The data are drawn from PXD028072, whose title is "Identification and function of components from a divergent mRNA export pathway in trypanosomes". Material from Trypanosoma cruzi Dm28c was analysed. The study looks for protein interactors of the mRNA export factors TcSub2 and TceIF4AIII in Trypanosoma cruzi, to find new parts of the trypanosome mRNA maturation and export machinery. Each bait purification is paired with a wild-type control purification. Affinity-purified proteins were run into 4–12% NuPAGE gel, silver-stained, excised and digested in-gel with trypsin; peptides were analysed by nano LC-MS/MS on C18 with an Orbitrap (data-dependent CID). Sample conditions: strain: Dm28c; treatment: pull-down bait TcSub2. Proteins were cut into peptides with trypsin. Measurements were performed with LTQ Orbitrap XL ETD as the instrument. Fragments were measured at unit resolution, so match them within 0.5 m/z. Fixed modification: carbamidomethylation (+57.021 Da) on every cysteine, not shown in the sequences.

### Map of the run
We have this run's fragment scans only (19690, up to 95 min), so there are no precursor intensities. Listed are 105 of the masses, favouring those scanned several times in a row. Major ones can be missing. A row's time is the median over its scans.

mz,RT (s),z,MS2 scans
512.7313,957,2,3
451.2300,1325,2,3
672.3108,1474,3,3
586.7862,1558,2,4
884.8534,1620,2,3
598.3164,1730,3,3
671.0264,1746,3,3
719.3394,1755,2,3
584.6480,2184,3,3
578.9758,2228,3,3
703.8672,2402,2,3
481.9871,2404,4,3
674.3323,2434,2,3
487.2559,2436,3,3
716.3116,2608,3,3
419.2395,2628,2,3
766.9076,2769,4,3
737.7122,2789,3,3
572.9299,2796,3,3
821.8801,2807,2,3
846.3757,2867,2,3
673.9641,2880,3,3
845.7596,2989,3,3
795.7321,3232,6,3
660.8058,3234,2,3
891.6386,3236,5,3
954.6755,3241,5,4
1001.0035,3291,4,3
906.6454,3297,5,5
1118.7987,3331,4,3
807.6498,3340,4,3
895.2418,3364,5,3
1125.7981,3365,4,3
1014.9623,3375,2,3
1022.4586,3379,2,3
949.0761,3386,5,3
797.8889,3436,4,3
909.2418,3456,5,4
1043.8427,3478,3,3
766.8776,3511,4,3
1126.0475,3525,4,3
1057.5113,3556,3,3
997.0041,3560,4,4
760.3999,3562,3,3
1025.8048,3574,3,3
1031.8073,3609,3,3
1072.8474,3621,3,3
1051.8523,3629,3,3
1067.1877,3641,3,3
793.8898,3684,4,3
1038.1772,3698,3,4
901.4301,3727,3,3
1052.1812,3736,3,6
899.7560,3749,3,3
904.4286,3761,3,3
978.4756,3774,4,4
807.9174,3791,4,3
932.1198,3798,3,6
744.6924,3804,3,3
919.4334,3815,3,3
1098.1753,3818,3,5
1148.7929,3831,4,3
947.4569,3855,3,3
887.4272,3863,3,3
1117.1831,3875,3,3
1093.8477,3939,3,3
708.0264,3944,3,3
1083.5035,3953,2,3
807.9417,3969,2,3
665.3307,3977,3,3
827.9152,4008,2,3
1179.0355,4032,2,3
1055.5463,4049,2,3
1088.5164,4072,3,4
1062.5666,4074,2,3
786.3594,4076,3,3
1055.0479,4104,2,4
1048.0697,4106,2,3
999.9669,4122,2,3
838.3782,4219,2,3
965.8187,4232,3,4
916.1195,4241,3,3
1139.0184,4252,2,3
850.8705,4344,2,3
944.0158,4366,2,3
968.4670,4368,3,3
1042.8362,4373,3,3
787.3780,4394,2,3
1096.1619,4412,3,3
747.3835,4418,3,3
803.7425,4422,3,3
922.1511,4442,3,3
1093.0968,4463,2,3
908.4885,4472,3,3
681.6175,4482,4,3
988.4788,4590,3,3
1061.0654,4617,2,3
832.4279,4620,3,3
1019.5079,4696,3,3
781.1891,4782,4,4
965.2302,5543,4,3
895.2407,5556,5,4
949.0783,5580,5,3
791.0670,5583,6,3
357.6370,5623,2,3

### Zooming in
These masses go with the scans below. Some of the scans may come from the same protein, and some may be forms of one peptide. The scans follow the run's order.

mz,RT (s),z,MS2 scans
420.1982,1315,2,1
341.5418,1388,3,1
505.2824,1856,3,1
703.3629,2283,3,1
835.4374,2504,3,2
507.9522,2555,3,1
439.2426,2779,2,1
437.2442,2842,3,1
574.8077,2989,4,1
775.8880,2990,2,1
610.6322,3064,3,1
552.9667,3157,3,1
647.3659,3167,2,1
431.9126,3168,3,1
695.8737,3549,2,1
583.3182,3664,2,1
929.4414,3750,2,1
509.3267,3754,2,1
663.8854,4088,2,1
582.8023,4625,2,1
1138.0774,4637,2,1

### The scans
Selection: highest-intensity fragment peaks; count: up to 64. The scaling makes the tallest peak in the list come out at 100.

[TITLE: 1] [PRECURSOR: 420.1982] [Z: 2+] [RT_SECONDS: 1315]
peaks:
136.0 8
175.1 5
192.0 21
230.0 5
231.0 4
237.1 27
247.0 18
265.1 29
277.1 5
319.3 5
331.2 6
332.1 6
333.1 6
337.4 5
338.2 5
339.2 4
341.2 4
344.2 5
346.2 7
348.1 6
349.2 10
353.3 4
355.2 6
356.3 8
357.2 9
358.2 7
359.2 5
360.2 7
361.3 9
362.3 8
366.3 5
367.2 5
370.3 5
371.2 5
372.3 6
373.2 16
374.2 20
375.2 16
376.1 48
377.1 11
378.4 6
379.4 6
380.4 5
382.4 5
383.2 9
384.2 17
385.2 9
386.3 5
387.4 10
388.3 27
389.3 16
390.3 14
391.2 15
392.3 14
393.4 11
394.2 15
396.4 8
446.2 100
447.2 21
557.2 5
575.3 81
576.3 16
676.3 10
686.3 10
Peptide call: YTEPSSR (95%)
Source protein: Putative 3-oxo-5-alpha-steroid 4-dehydrogenase (C4B63_11g67, A0A2V2VWH9)
Marked peaks: y(1) (175.1) | a(2) (237.1) | b(2)-H2O (247.0) | b(2) (265.1) | y(3)-H2O (331.2) | y(3) (349.2) | b(3)-H2O (376.1) | b(3)-H2O isotope (377.1) | b(3) (394.2) | y(4) (446.2) | y(4) isotope (447.2) | y(5)-H2O (557.2) | y(5) (575.3) | y(5) isotope (576.3) | y(6) (676.3)

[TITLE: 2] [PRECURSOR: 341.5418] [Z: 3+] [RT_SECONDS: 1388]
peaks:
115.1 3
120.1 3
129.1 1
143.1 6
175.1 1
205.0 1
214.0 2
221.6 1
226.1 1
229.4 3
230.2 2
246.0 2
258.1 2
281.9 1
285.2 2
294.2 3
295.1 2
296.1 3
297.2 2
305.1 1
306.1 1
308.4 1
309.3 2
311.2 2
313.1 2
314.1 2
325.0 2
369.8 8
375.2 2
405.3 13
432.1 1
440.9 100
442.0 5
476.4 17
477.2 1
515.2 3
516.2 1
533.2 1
Peptide call: AAAAAPKPAVR (99%)
Source protein: Putative RNA-binding protein (C4B63_17g52, A0A2V2VNY2)
Marked peaks: a(2) (115.1) | b(2) (143.1) | b(3) (214.0) | y(9)+++ (294.2) | y(7)++ (369.8) | y(8)++ (405.3) | y(9)++ (440.9) | y(10)++ (476.4)

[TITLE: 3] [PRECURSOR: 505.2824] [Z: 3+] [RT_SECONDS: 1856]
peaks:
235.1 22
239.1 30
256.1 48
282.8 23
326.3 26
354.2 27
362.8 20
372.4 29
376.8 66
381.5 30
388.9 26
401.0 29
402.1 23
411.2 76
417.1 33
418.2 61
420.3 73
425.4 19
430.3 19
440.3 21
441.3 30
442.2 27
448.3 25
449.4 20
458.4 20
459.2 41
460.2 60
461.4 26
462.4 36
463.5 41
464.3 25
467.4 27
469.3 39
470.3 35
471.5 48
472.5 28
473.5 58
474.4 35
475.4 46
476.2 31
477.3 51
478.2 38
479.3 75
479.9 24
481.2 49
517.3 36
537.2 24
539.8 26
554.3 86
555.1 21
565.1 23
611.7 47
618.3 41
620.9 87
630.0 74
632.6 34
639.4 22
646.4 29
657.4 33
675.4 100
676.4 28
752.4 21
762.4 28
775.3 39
Peptide call: VRPGSGPTSGTVSLAK (99%)
Source protein: CFAP410 C-terminal domain-containing protein (TCDM_00161, V5DUQ3)
Marked peaks: b(2) (256.1) | b(7)++ (326.3) | b(8)++ (376.8) | y(4) (418.2) | b(9)++ (420.3) | y(10)++ (481.2) | y(5) (517.3) | b(6)-NH3 (537.2) | b(12)-H2O++ (539.8) | b(6) (554.3) | b(6) isotope (555.1) | y(6) (618.3) | y(14)++ (630.0) | y(7) (675.4) | y(7) isotope (676.4) | b(8) (752.4) | y(8) (762.4)

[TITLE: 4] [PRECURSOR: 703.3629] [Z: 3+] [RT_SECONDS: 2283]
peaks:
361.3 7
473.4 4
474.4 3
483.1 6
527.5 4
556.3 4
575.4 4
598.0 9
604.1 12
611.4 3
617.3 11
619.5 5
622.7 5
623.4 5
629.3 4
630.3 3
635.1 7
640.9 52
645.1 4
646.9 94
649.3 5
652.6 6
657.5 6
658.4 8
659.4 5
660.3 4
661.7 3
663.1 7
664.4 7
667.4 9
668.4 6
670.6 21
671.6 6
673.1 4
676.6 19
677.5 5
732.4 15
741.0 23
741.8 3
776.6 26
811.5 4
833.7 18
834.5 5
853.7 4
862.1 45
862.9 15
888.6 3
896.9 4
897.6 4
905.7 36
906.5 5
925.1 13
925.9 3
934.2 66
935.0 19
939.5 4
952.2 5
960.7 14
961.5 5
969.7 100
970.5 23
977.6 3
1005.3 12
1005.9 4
Peptide call: VAAGSGNAENGQLQHVTLVDK (99%)
Source protein: Putative 3-oxo-5-alpha-steroid 4-dehydrogenase (C4B63_11g67, A0A2V2VWH9)
Marked peaks: y(3) (361.3) | y(5) (575.4) | y(17)+++ (604.1) | y(11)++ (619.5) | y(19)+++ (646.9) | y(12)-H2O++ (667.4) | y(20)+++ (670.6) | y(12)++ (676.6) | y(13)++ (741.0) | y(14)++ (776.6) | y(7) (811.5) | y(15)++ (833.7) | y(16)++ (862.1) | y(17)++ (905.7) | y(18)-H2O++ (925.1) | y(18)++ (934.2) | y(8) (939.5) | y(19)-H2O++ (960.7) | y(19)++ (969.7) | y(20)++ (1005.3)

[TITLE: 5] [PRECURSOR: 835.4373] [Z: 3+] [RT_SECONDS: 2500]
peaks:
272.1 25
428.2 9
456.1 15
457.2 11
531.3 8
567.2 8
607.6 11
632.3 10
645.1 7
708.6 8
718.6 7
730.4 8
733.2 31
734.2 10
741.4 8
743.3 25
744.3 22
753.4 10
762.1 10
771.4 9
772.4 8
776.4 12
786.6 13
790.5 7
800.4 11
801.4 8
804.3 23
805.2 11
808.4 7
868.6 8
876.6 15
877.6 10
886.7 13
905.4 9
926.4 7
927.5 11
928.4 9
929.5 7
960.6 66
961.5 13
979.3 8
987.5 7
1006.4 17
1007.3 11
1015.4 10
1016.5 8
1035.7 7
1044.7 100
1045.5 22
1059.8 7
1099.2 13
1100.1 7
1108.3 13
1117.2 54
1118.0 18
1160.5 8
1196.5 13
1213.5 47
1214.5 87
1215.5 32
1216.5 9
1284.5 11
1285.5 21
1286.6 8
Peptide call: SVETPAPAPKPPQVVTTATTGSDPR (99%)
Source protein: dihydrolipoyllysine-residue succinyltransferase (TCDM_06392, V5DCU5)
Marked peaks: y(2) (272.1) | y(4)-H2O (456.1) | y(5) (531.3) | b(6)-H2O (567.2) | y(6) (632.3) | y(22)+++ (730.4) | y(7) (733.2) | y(7) isotope (734.2) | b(8) (753.4) | b(16)++ (800.4) | y(8) (804.3) | y(8) isotope (805.2) | y(17)++ (876.6) | b(18)++ (886.7) | y(9) (905.4) | y(19)++ (960.6) | y(10) (1006.4) | y(10) isotope (1007.3) | y(21)++ (1044.7) | b(22)++ (1059.8) | b(23)++ (1117.2)

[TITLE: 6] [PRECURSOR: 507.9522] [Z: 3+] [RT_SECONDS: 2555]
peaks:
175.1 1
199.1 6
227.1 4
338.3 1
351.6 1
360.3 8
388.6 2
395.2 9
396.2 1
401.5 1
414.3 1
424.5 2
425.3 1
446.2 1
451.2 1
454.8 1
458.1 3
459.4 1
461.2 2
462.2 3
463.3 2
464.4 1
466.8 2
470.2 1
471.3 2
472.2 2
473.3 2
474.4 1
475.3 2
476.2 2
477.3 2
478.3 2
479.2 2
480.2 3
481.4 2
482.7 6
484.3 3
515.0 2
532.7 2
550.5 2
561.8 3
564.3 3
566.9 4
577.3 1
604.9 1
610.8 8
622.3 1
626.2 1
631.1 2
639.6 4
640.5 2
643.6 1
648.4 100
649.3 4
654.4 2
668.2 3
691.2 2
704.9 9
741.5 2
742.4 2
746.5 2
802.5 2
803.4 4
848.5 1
Peptide call: IIYKDLGPQVGYR (99%)
Source protein: Putative 3-oxo-5-alpha-steroid 4-dehydrogenase (C4B63_11g67, A0A2V2VWH9)
Marked peaks: a(2) (199.1) | b(2) (227.1) | y(6)++ (360.3) | y(7)++ (388.6) | y(3) (395.2) | y(3) isotope (396.2) | y(4)-H2O (476.2) | y(4)-NH3 (477.3) | b(10)++ (564.3) | y(10)++ (566.9) | y(11)++ (648.4) | y(12)++ (704.9) | b(7) (803.4)

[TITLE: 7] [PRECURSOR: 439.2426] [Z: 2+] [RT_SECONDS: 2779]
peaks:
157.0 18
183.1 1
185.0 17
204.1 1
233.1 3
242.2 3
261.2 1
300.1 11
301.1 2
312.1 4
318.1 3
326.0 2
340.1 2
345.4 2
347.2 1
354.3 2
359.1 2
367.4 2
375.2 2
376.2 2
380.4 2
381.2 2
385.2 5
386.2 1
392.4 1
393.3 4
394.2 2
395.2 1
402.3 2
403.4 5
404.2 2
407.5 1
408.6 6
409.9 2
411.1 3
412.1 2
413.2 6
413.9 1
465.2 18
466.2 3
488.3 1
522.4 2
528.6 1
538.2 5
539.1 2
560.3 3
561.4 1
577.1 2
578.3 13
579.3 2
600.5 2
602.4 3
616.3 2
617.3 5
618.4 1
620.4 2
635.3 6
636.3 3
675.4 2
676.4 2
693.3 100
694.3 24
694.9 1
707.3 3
Peptide call: AIDLFNGK (99%)
Source protein: Putative RNA-binding protein (C4B63_17g52, A0A2V2VNY2)
Marked peaks: a(2) (157.0) | b(2) (185.0) | y(4)++ (233.1) | b(3) (300.1) | y(3) (318.1) | a(4) (385.2) | b(4) (413.2) | y(4) (465.2) | y(4) isotope (466.2) | y(5) (578.3) | y(5) isotope (579.3) | y(6) (693.3) | y(6) isotope (694.3)

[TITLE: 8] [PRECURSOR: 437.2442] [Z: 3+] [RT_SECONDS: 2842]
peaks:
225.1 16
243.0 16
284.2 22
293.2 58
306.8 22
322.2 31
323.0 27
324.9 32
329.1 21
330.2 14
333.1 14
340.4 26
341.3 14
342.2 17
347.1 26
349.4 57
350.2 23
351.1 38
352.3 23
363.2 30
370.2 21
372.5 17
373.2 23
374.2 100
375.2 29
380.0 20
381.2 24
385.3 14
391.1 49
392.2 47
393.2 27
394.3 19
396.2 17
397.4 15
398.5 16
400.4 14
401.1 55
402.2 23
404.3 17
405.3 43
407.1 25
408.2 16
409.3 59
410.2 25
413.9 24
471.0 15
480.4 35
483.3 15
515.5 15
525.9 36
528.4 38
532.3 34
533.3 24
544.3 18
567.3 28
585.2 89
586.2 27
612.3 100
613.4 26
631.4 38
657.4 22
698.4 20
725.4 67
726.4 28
Peptide call: KQILELFSGM[Oxidation]K (95%)
Source protein: Putative RNA-binding protein (C4B63_17g52, A0A2V2VNY2)
Marked peaks: y(5)++ (293.2) | b(5)++ (306.8) | a(3) (342.2) | y(3) (351.1) | b(6)++ (363.2) | b(3) (370.2) | y(8)++ (471.0) | b(8)++ (480.4) | b(4) (483.3) | y(5) (585.2) | y(5) isotope (586.2) | b(5) (612.3) | b(5) isotope (613.4) | y(6) (698.4) | b(6) (725.4) | b(6) isotope (726.4)

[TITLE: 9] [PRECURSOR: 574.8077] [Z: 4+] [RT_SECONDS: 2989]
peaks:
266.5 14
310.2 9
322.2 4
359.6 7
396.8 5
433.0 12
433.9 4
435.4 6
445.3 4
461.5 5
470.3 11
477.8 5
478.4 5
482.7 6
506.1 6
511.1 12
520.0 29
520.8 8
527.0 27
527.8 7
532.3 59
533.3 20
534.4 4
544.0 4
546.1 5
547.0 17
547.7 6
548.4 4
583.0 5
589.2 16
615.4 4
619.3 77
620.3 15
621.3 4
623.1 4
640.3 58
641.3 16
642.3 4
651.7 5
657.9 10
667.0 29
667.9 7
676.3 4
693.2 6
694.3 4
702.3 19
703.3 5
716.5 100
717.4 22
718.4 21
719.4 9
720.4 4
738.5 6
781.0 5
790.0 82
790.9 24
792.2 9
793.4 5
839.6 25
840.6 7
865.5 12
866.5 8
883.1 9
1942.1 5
Peptide call: TTPKPDPHANSSVVFVSPIFR (99%)
Source protein: Putative RNA-binding protein (C4B63_17g52, A0A2V2VNY2)
Marked peaks: y(4)++ (266.5) | y(5)++ (310.2) | y(2) (322.2) | y(3) (435.4) | y(8)++ (482.7) | b(15)+++ (527.0) | y(4) (532.3) | y(4) isotope (533.3) | y(15)-H2O+++ (547.0) | b(17)+++ (589.2) | y(5) (619.3) | y(5) isotope (620.3) | b(6) (640.3) | b(6) isotope (641.3) | b(13)-H2O++ (657.9) | b(13)++ (667.0) | y(12)++ (676.3) | b(14)++ (716.5) | y(6) (718.4) | b(15)++ (790.0) | b(16)++ (839.6) | y(7) (865.5) | y(7) isotope (866.5) | b(17)++ (883.1)

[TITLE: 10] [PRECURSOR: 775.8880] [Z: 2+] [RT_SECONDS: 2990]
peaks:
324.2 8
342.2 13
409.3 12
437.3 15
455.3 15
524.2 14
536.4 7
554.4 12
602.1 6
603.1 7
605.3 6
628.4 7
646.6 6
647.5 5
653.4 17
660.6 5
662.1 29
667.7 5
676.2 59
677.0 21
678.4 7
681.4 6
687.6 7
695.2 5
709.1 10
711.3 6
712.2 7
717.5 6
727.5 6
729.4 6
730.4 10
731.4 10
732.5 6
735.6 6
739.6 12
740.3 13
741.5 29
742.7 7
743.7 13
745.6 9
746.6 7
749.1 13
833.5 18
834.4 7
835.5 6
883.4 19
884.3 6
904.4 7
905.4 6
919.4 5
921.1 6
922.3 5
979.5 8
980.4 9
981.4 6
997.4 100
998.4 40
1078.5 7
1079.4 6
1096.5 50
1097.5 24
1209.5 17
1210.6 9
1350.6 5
Peptide call: EVLLVNETEDAYR (99%)
Source protein: Pumilio/PUF RNA binding protein 4 (TCDM_08302, V5D8H4)
Marked peaks: b(3)-H2O (324.2) | b(3) (342.2) | y(3) (409.3) | b(4)-H2O (437.3) | b(4) (455.3) | y(4) (524.2) | b(5)-H2O (536.4) | b(5) (554.4) | y(10)++ (605.3) | y(5) (653.4) | y(11)++ (662.1) | y(12)++ (711.3) | y(7) (883.4) | y(7) isotope (884.3) | y(8)-H2O (979.5) | y(8)-NH3 (980.4) | y(8)-NH3 isotope (981.4) | y(8) (997.4) | y(8) isotope (998.4) | y(9)-H2O (1078.5) | y(9) (1096.5) | y(9) isotope (1097.5) | y(10) (1209.5) | y(10) isotope (1210.6)

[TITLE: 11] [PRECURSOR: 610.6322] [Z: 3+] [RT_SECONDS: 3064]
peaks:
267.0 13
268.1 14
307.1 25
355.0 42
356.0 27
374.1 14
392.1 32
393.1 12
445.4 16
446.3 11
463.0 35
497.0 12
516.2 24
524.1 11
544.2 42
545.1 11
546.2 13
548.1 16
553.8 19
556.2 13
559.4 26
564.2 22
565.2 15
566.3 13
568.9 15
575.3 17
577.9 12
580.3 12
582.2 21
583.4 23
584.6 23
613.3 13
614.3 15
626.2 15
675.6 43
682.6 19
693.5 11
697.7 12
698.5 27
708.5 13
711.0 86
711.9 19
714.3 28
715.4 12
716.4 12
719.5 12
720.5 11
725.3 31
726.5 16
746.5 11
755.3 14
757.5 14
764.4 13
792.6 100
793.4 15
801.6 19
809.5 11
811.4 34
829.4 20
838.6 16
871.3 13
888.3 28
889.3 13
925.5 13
Peptide call: NNYAYVYLDTPAAAQR (99%)
Source protein: Putative RNA-binding protein (C4B63_17g52, A0A2V2VNY2)
Marked peaks: y(3) (374.1) | b(3) (392.1) | b(3) isotope (393.1) | y(5) (516.2) | y(6) (613.3) | b(5) (626.2) | b(12)++ (693.5) | y(13)-H2O++ (711.0) | y(7) (714.3) | y(7) isotope (715.4) | b(6) (725.3) | b(6) isotope (726.5) | b(14)++ (764.4) | y(14)++ (801.6) | y(8) (829.4) | b(7)-NH3 (871.3) | b(7) (888.3) | b(7) isotope (889.3)

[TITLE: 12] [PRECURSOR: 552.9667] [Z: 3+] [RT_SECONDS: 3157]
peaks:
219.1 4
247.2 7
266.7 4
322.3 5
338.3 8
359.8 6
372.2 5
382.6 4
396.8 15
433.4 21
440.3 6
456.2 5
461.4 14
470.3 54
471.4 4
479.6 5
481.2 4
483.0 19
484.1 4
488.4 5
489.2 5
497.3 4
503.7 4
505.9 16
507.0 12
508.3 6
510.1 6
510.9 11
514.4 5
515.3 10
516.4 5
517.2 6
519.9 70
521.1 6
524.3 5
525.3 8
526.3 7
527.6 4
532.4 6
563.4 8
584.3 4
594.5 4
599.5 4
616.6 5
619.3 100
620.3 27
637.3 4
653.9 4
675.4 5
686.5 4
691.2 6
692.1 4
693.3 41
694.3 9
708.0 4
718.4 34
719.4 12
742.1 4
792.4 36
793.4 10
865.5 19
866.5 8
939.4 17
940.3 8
Compared with scan 9, this peptide measures about 639.32 Da lighter. Shared peaks include that scan's y(2), y(5), y(6), y(7) and y(8)++. Shifted by that mass, divided by the ion's charge: scan 9's b(14)++ to 396.8 (b(8)++ here), b(15)++ to 470.3 (b(9)++ here), b(16)++ to 519.9 (b(10)++ here), b(17)++ to 563.4 (b(11)++ here).
Peptide call: PHANSSVVFVSPIFR (99%)
Source protein: Putative RNA-binding protein (C4B63_17g52, A0A2V2VNY2)
Marked peaks: y(2) (322.3) | b(7)-H2O++ (338.3) | b(8)++ (396.8) | y(7)++ (433.4) | b(9)-H2O++ (461.4) | b(9)++ (470.3) | y(8)++ (483.0) | b(5)-H2O (489.2) | b(10)-H2O++ (510.9) | y(4)-NH3 (515.3) | b(10)++ (519.9) | b(11)++ (563.4) | y(5) (619.3) | y(5) isotope (620.3) | b(7) (693.3) | b(7) isotope (694.3) | y(6) (718.4) | y(6) isotope (719.4) | b(8) (792.4) | b(8) isotope (793.4) | y(7) (865.5) | y(7) isotope (866.5) | b(9) (939.4) | b(9) isotope (940.3)

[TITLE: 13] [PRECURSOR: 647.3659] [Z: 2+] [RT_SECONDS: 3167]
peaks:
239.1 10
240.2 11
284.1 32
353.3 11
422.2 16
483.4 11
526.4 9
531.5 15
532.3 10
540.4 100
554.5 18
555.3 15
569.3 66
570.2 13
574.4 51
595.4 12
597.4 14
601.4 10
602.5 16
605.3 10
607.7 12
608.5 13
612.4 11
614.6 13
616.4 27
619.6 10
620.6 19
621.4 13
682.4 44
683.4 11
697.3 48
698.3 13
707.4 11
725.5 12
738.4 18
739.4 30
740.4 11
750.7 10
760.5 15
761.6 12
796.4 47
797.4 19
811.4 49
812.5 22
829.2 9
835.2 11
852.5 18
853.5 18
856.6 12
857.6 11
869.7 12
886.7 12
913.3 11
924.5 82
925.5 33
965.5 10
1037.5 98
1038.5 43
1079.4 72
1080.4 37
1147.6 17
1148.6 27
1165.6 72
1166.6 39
Against scan 8, the neutral mass is about 15.99 Da lighter. Recurring here: scan 8's b(4), b(5) and b(6). Moved by the same mass: scan 8's y(5) to 569.3, y(6) to 682.4.
Peptide call: KQILELFSGMK (99%)
Source protein: Putative RNA-binding protein (C4B63_17g52, A0A2V2VNY2)
Marked peaks: b(2)-H2O (239.1) | b(2)-NH3 (240.2) | b(3)-NH3 (353.3) | y(4) (422.2) | b(4) (483.4) | y(5) (569.3) | y(5) isotope (570.2) | b(10)++ or y(10)-H2O++ (574.4) | b(5)-NH3 (595.4) | b(5) (612.4) | y(6) (682.4) | y(6) isotope (683.4) | b(6)-H2O (707.4) | b(6) (725.5) | y(7) (811.4) | y(7) isotope (812.5) | y(8) (924.5) | y(8) isotope (925.5) | y(9) (1037.5) | y(9) isotope (1038.5) | b(10) (1147.6) | y(10)-NH3 (1148.6) | y(10) (1165.6) | y(10) isotope (1166.6)

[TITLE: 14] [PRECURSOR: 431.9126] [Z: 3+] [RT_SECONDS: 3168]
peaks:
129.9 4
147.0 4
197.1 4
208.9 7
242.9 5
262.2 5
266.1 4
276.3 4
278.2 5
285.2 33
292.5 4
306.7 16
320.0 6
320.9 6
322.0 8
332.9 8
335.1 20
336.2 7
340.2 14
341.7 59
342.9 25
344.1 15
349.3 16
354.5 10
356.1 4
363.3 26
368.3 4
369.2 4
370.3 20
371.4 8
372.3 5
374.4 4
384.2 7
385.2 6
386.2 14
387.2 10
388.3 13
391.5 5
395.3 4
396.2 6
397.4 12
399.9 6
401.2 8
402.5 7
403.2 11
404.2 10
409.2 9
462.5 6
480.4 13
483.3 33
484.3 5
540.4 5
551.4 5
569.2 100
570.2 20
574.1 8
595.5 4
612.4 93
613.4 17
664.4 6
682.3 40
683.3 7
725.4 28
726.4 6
The same neutral mass as scan 13, at another charge and at about the same time. Shared peaks include scan 13's b(4), b(5), b(6), y(5) and y(6).
Peptide call: KQILELFSGMK (99%)
Source protein: Putative RNA-binding protein (C4B63_17g52, A0A2V2VNY2)
Marked peaks: y(1) (147.0) | y(2) (278.2) | y(5)++ (285.2) | b(5)++ (306.7) | y(3) (335.1) | y(6)++ (341.7) | b(6)++ (363.3) | b(3) (370.3) | y(7)-H2O++ (397.4) | b(8)++ (480.4) | b(4) (483.3) | b(4) isotope (484.3) | y(5) (569.2) | y(5) isotope (570.2) | b(5) (612.4) | b(5) isotope (613.4) | y(6) (682.3) | y(6) isotope (683.3) | b(6) (725.4) | b(6) isotope (726.4)

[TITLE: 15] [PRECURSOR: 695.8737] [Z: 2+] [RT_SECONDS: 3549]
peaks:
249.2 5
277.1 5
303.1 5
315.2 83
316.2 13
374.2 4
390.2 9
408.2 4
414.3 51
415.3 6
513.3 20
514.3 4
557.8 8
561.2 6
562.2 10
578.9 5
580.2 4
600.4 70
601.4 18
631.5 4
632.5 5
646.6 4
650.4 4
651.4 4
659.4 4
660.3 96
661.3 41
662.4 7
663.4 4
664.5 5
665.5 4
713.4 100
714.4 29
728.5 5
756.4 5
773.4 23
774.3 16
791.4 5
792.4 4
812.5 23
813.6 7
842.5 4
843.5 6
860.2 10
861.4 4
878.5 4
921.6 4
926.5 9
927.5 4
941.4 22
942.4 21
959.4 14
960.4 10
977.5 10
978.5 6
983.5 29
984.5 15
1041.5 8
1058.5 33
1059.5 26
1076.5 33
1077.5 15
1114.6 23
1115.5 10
Peptide call: EFMGNVLSVVPAK (99%)
Source protein: Putative RNA-binding protein (C4B63_17g52, A0A2V2VNY2)
Marked peaks: a(2) (249.2) | b(2) (277.1) | y(3) (315.2) | b(3)-H2O (390.2) | b(3) (408.2) | y(4) (414.3) | y(4) isotope (415.3) | y(5) (513.3) | y(5) isotope (514.3) | y(11)++ (557.8) | b(5)-H2O (561.2) | b(5)-NH3 (562.2) | y(6) (600.4) | y(6) isotope (601.4) | y(12)++ (631.5) | b(6)-H2O (660.3) | b(6)-H2O isotope (661.3) | y(7) (713.4) | y(7) isotope (714.4) | b(7)-H2O (773.4) | b(7) (791.4) | y(8) (812.5) | y(8) isotope (813.6) | b(8) (878.5) | y(9) (926.5) | y(9) isotope (927.5) | b(9)-H2O (959.4) | b(9) (977.5) | b(9) isotope (978.5) | y(10) (983.5) | y(10) isotope (984.5) | b(10)-H2O (1058.5) | b(10) (1076.5) | b(10) isotope (1077.5) | y(11) (1114.6) | y(11) isotope (1115.5)

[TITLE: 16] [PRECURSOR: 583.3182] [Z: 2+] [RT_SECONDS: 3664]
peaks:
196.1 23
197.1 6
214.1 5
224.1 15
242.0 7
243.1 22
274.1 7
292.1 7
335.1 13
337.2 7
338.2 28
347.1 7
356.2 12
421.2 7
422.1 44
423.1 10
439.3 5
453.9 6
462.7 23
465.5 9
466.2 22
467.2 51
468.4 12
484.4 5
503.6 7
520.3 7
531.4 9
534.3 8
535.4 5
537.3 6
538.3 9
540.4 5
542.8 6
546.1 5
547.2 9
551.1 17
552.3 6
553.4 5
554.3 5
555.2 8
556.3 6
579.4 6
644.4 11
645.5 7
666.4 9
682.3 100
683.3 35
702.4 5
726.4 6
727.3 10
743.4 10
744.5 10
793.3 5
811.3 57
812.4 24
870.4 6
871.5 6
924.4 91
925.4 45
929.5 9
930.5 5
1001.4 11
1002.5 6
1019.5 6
Against scan 14, this peptide measures about 128.09 Da lighter. Shared peaks include that scan's y(3) and y(6). Moved by the same mass: that scan's b(3) to 242.0 (b(2) here).
Peptide call: QILELFSGMK (99%)
Source protein: Putative RNA-binding protein (C4B63_17g52, A0A2V2VNY2)
Marked peaks: a(2) (214.1) | b(2)-H2O (224.1) | b(2) (242.0) | y(3) (335.1) | b(3)-H2O (337.2) | b(3)-NH3 (338.2) | y(4) (422.1) | y(4) isotope (423.1) | y(8)++ (462.7) | b(4)-H2O (466.2) | b(4)-NH3 (467.2) | b(4)-NH3 isotope (468.4) | y(5)-H2O (551.1) | b(5)-H2O (579.4) | y(6) (682.3) | y(6) isotope (683.3) | b(6)-H2O (726.4) | b(6)-NH3 (727.3) | y(7)-H2O (793.3) | y(7) (811.3) | y(7) isotope (812.4) | b(8)-H2O (870.4) | y(8) (924.4) | y(8) isotope (925.4) | b(9)-H2O (1001.4)

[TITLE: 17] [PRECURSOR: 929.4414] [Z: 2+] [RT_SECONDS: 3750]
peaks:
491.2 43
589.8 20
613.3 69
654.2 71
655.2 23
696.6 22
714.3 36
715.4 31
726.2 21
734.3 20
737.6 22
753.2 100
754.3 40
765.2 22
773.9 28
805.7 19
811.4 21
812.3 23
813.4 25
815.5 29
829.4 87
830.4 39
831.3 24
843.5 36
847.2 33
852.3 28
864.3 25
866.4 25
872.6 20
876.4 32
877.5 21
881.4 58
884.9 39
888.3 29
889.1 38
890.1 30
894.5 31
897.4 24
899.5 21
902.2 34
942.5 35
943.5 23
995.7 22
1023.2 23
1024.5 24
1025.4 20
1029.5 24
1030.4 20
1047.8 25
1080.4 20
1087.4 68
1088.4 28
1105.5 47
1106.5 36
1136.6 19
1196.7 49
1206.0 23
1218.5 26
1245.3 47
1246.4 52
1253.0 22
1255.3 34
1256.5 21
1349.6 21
Peptide call: unidentified

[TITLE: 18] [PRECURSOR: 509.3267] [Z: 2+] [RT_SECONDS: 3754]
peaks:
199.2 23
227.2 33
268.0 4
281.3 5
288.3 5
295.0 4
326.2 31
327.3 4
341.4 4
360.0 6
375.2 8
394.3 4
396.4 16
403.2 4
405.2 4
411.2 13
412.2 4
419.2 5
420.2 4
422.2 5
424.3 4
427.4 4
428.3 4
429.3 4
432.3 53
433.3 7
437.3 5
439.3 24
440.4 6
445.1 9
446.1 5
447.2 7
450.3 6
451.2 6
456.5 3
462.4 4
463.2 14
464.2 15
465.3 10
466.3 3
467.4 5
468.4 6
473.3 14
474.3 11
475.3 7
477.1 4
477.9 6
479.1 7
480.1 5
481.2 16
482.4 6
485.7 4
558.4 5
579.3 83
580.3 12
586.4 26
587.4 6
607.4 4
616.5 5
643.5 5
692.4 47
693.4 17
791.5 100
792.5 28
Peptide call: LIVLFGSLR (99%)
Source protein: very-long-chain (3R)-3-hydroxyacyl-CoA dehydratase (C4B63_113g65, A0A2V2URK6)
Marked peaks: a(2) (199.2) | b(2) (227.2) | y(2) (288.3) | b(3) (326.2) | y(3) (375.2) | y(7)++ (396.4) | y(4) (432.3) | y(4) isotope (433.3) | b(4) (439.3) | b(4) isotope (440.4) | a(5) (558.4) | y(5) (579.3) | y(5) isotope (580.3) | b(5) (586.4) | b(5) isotope (587.4) | b(6) (643.5) | y(6) (692.4) | y(6) isotope (693.4) | y(7) (791.5) | y(7) isotope (792.5)

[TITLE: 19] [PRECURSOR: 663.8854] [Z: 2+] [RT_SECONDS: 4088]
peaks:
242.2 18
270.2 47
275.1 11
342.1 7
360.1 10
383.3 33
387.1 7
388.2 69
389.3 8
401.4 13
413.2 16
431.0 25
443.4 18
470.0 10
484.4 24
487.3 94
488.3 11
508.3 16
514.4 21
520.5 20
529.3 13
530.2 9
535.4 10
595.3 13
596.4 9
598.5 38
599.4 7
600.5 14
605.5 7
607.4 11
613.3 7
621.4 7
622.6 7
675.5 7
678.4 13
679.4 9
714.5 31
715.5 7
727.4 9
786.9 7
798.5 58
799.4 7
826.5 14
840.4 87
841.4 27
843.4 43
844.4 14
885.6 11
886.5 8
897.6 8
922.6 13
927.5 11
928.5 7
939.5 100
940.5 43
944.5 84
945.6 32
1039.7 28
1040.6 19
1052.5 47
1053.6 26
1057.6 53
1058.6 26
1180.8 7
Peptide call: [Acetyl]-AGVLTENLVLQK (99%)
Source protein: CFAP410 C-terminal domain-containing protein (TCDM_00161, V5DUQ3)
Marked peaks: a(3) (242.2) | b(3) (270.2) | y(2) (275.1) | b(4) (383.3) | y(3) (388.2) | y(3) isotope (389.3) | y(4) (487.3) | y(4) isotope (488.3) | y(9)++ (529.3) | b(6)-H2O (595.3) | y(5) (600.5) | y(11)++ (607.4) | b(6) (613.3) | y(6) (714.5) | y(6) isotope (715.5) | b(7) (727.4) | b(8) (840.4) | b(8) isotope (841.4) | y(7) (843.4) | y(7) isotope (844.4) | y(8)-NH3 (927.5) | y(8)-NH3 isotope (928.5) | b(9) (939.5) | b(9) isotope (940.5) | y(8) (944.5) | y(8) isotope (945.6) | b(10) (1052.5) | b(10) isotope (1053.6) | y(9) (1057.6) | y(9) isotope (1058.6) | b(11) (1180.8)

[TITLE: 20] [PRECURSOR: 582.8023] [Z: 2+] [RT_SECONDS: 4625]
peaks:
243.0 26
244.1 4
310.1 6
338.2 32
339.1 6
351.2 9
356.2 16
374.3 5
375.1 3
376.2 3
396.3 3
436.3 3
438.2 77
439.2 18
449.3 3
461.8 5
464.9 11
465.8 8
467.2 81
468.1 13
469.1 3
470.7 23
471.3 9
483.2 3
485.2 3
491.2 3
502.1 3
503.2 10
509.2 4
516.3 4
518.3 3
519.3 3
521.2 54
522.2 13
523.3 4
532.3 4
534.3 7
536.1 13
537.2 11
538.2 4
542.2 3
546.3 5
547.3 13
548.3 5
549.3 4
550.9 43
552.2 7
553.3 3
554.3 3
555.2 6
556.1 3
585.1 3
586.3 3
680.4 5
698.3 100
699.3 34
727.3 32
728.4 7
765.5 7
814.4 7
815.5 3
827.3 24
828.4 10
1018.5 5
Compared with scan 8, this peptide measures about 145.12 Da lighter. Shared peaks include that scan's y(3), y(5), y(6) and y(8)++. Shifted by that mass: scan 8's b(4) to 338.2 (b(3) here), b(5) to 467.2 (b(4) here).
Peptide call: [Gln->pyro-Glu]-QILELFSGM[Oxidation]K (99%)
Source protein: Putative RNA-binding protein (C4B63_17g52, A0A2V2VNY2)
Marked peaks: a(3) (310.1) | b(3) (338.2) | y(3) (351.2) | y(4) (438.2) | b(4)-H2O (449.3) | b(4) (467.2) | b(4) isotope (468.1) | y(8)++ (470.7) | y(5) (585.1) | y(6) (698.3) | y(6) isotope (699.3) | b(6) (727.3) | b(6) isotope (728.4) | b(7) (814.4) | b(7) isotope (815.5) | y(7) (827.3) | y(7) isotope (828.4) | b(9) (1018.5)

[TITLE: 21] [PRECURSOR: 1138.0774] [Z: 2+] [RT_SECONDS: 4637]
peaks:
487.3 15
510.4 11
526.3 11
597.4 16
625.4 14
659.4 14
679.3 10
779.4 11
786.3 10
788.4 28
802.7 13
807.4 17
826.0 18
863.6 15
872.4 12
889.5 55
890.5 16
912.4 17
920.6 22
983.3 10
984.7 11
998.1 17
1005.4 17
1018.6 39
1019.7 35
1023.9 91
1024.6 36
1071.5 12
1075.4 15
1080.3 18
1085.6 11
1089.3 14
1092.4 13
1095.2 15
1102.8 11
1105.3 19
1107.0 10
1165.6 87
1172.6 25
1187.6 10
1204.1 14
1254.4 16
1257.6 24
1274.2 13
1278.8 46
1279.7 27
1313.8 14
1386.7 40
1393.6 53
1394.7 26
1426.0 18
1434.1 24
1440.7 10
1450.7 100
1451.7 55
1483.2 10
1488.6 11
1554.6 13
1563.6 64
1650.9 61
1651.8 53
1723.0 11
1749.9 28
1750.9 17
Peptide call: LDPSLVSIGDLFETENDALAR (99%)
Source protein: Ubiquitin-activating enzyme (TCDM_00857, V5BVX4)
Marked peaks: b(5) (526.3) | a(6) (597.4) | b(6) (625.4) | y(6) (659.4) | y(7) (788.4) | b(8)-H2O (807.4) | y(15)++ (826.0) | y(8)-NH3 (872.4) | y(8) (889.5) | y(8) isotope (890.5) | y(9) (1018.6) | y(19)++ (1023.9) | y(10) (1165.6) | b(12) (1257.6) | y(11) (1278.8) | y(11) isotope (1279.7) | b(13) (1386.7) | y(12) (1393.6) | y(12) isotope (1394.7) | y(13) (1450.7) | y(13) isotope (1451.7) | y(14) (1563.6) | y(15) (1650.9) | y(15) isotope (1651.8) | y(16) (1749.9) | y(16) isotope (1750.9)

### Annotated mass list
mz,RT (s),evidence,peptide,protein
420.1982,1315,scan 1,YTEPSSR,Putative 3-oxo-5-alpha-steroid 4-dehydrogenase (A0A2V2VWH9)
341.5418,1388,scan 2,AAAAAPKPAVR,Putative RNA-binding protein (A0A2V2VNY2)
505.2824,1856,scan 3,VRPGSGPTSGTVSLAK,CFAP410 C-terminal domain-containing protein (V5DUQ3)
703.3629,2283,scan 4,VAAGSGNAENGQLQHVTLVDK,Putative 3-oxo-5-alpha-steroid 4-dehydrogenase (A0A2V2VWH9)
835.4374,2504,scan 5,SVETPAPAPKPPQVVTTATTGSDPR,dihydrolipoyllysine-residue succinyltransferase (V5DCU5)
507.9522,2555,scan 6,IIYKDLGPQVGYR,Putative 3-oxo-5-alpha-steroid 4-dehydrogenase (A0A2V2VWH9)
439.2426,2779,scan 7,AIDLFNGK,Putative RNA-binding protein (A0A2V2VNY2)
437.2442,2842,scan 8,KQILELFSGM[Oxidation]K,Putative RNA-binding protein (A0A2V2VNY2)
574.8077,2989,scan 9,TTPKPDPHANSSVVFVSPIFR,Putative RNA-binding protein (A0A2V2VNY2)
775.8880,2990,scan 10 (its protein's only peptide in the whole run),EVLLVNETEDAYR,Pumilio/PUF RNA binding protein 4 (V5D8H4) (rests on one peptide)
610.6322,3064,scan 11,NNYAYVYLDTPAAAQR,Putative RNA-binding protein (A0A2V2VNY2)
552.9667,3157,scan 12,PHANSSVVFVSPIFR,Putative RNA-binding protein (A0A2V2VNY2)
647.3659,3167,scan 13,KQILELFSGMK,Putative RNA-binding protein (A0A2V2VNY2)
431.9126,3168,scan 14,KQILELFSGMK,Putative RNA-binding protein (A0A2V2VNY2)
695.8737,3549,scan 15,EFMGNVLSVVPAK,Putative RNA-binding protein (A0A2V2VNY2)
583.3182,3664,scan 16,QILELFSGMK,Putative RNA-binding protein (A0A2V2VNY2)
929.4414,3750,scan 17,unknown,-
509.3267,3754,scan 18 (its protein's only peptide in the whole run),LIVLFGSLR,very-long-chain (3R)-3-hydroxyacyl-CoA dehydratase (A0A2V2URK6) (rests on one peptide)
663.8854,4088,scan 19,[Acetyl]-AGVLTENLVLQK,CFAP410 C-terminal domain-containing protein (V5DUQ3)
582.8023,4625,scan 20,[Gln->pyro-Glu]-QILELFSGM[Oxidation]K,Putative RNA-binding protein (A0A2V2VNY2)
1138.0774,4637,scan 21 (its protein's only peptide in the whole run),LDPSLVSIGDLFETENDALAR,Ubiquitin-activating enzyme (V5BVX4) (rests on one peptide)

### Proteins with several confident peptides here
- Scans 1, 4 and 6: 3 peptides of Putative 3-oxo-5-alpha-steroid 4-dehydrogenase (C4B63_11g67, A0A2V2VWH9). These scans cover residues 99-119, 133-145 and 239-245 of its 356 residues.
- Scans 2, 7, 8, 9, 11, 12, 13, 14, 15, 16 and 20: 8 peptides of Putative RNA-binding protein (C4B63_17g52, A0A2V2VNY2). These scans cover residues 50-60, 121-162, 168-178 and 187-202 of its 253 residues.
- Scans 3 and 19: 2 peptides of CFAP410 C-terminal domain-containing protein (TCDM_00161, V5DUQ3). These scans cover residues 2-13 and 159-174 of its 292 residues.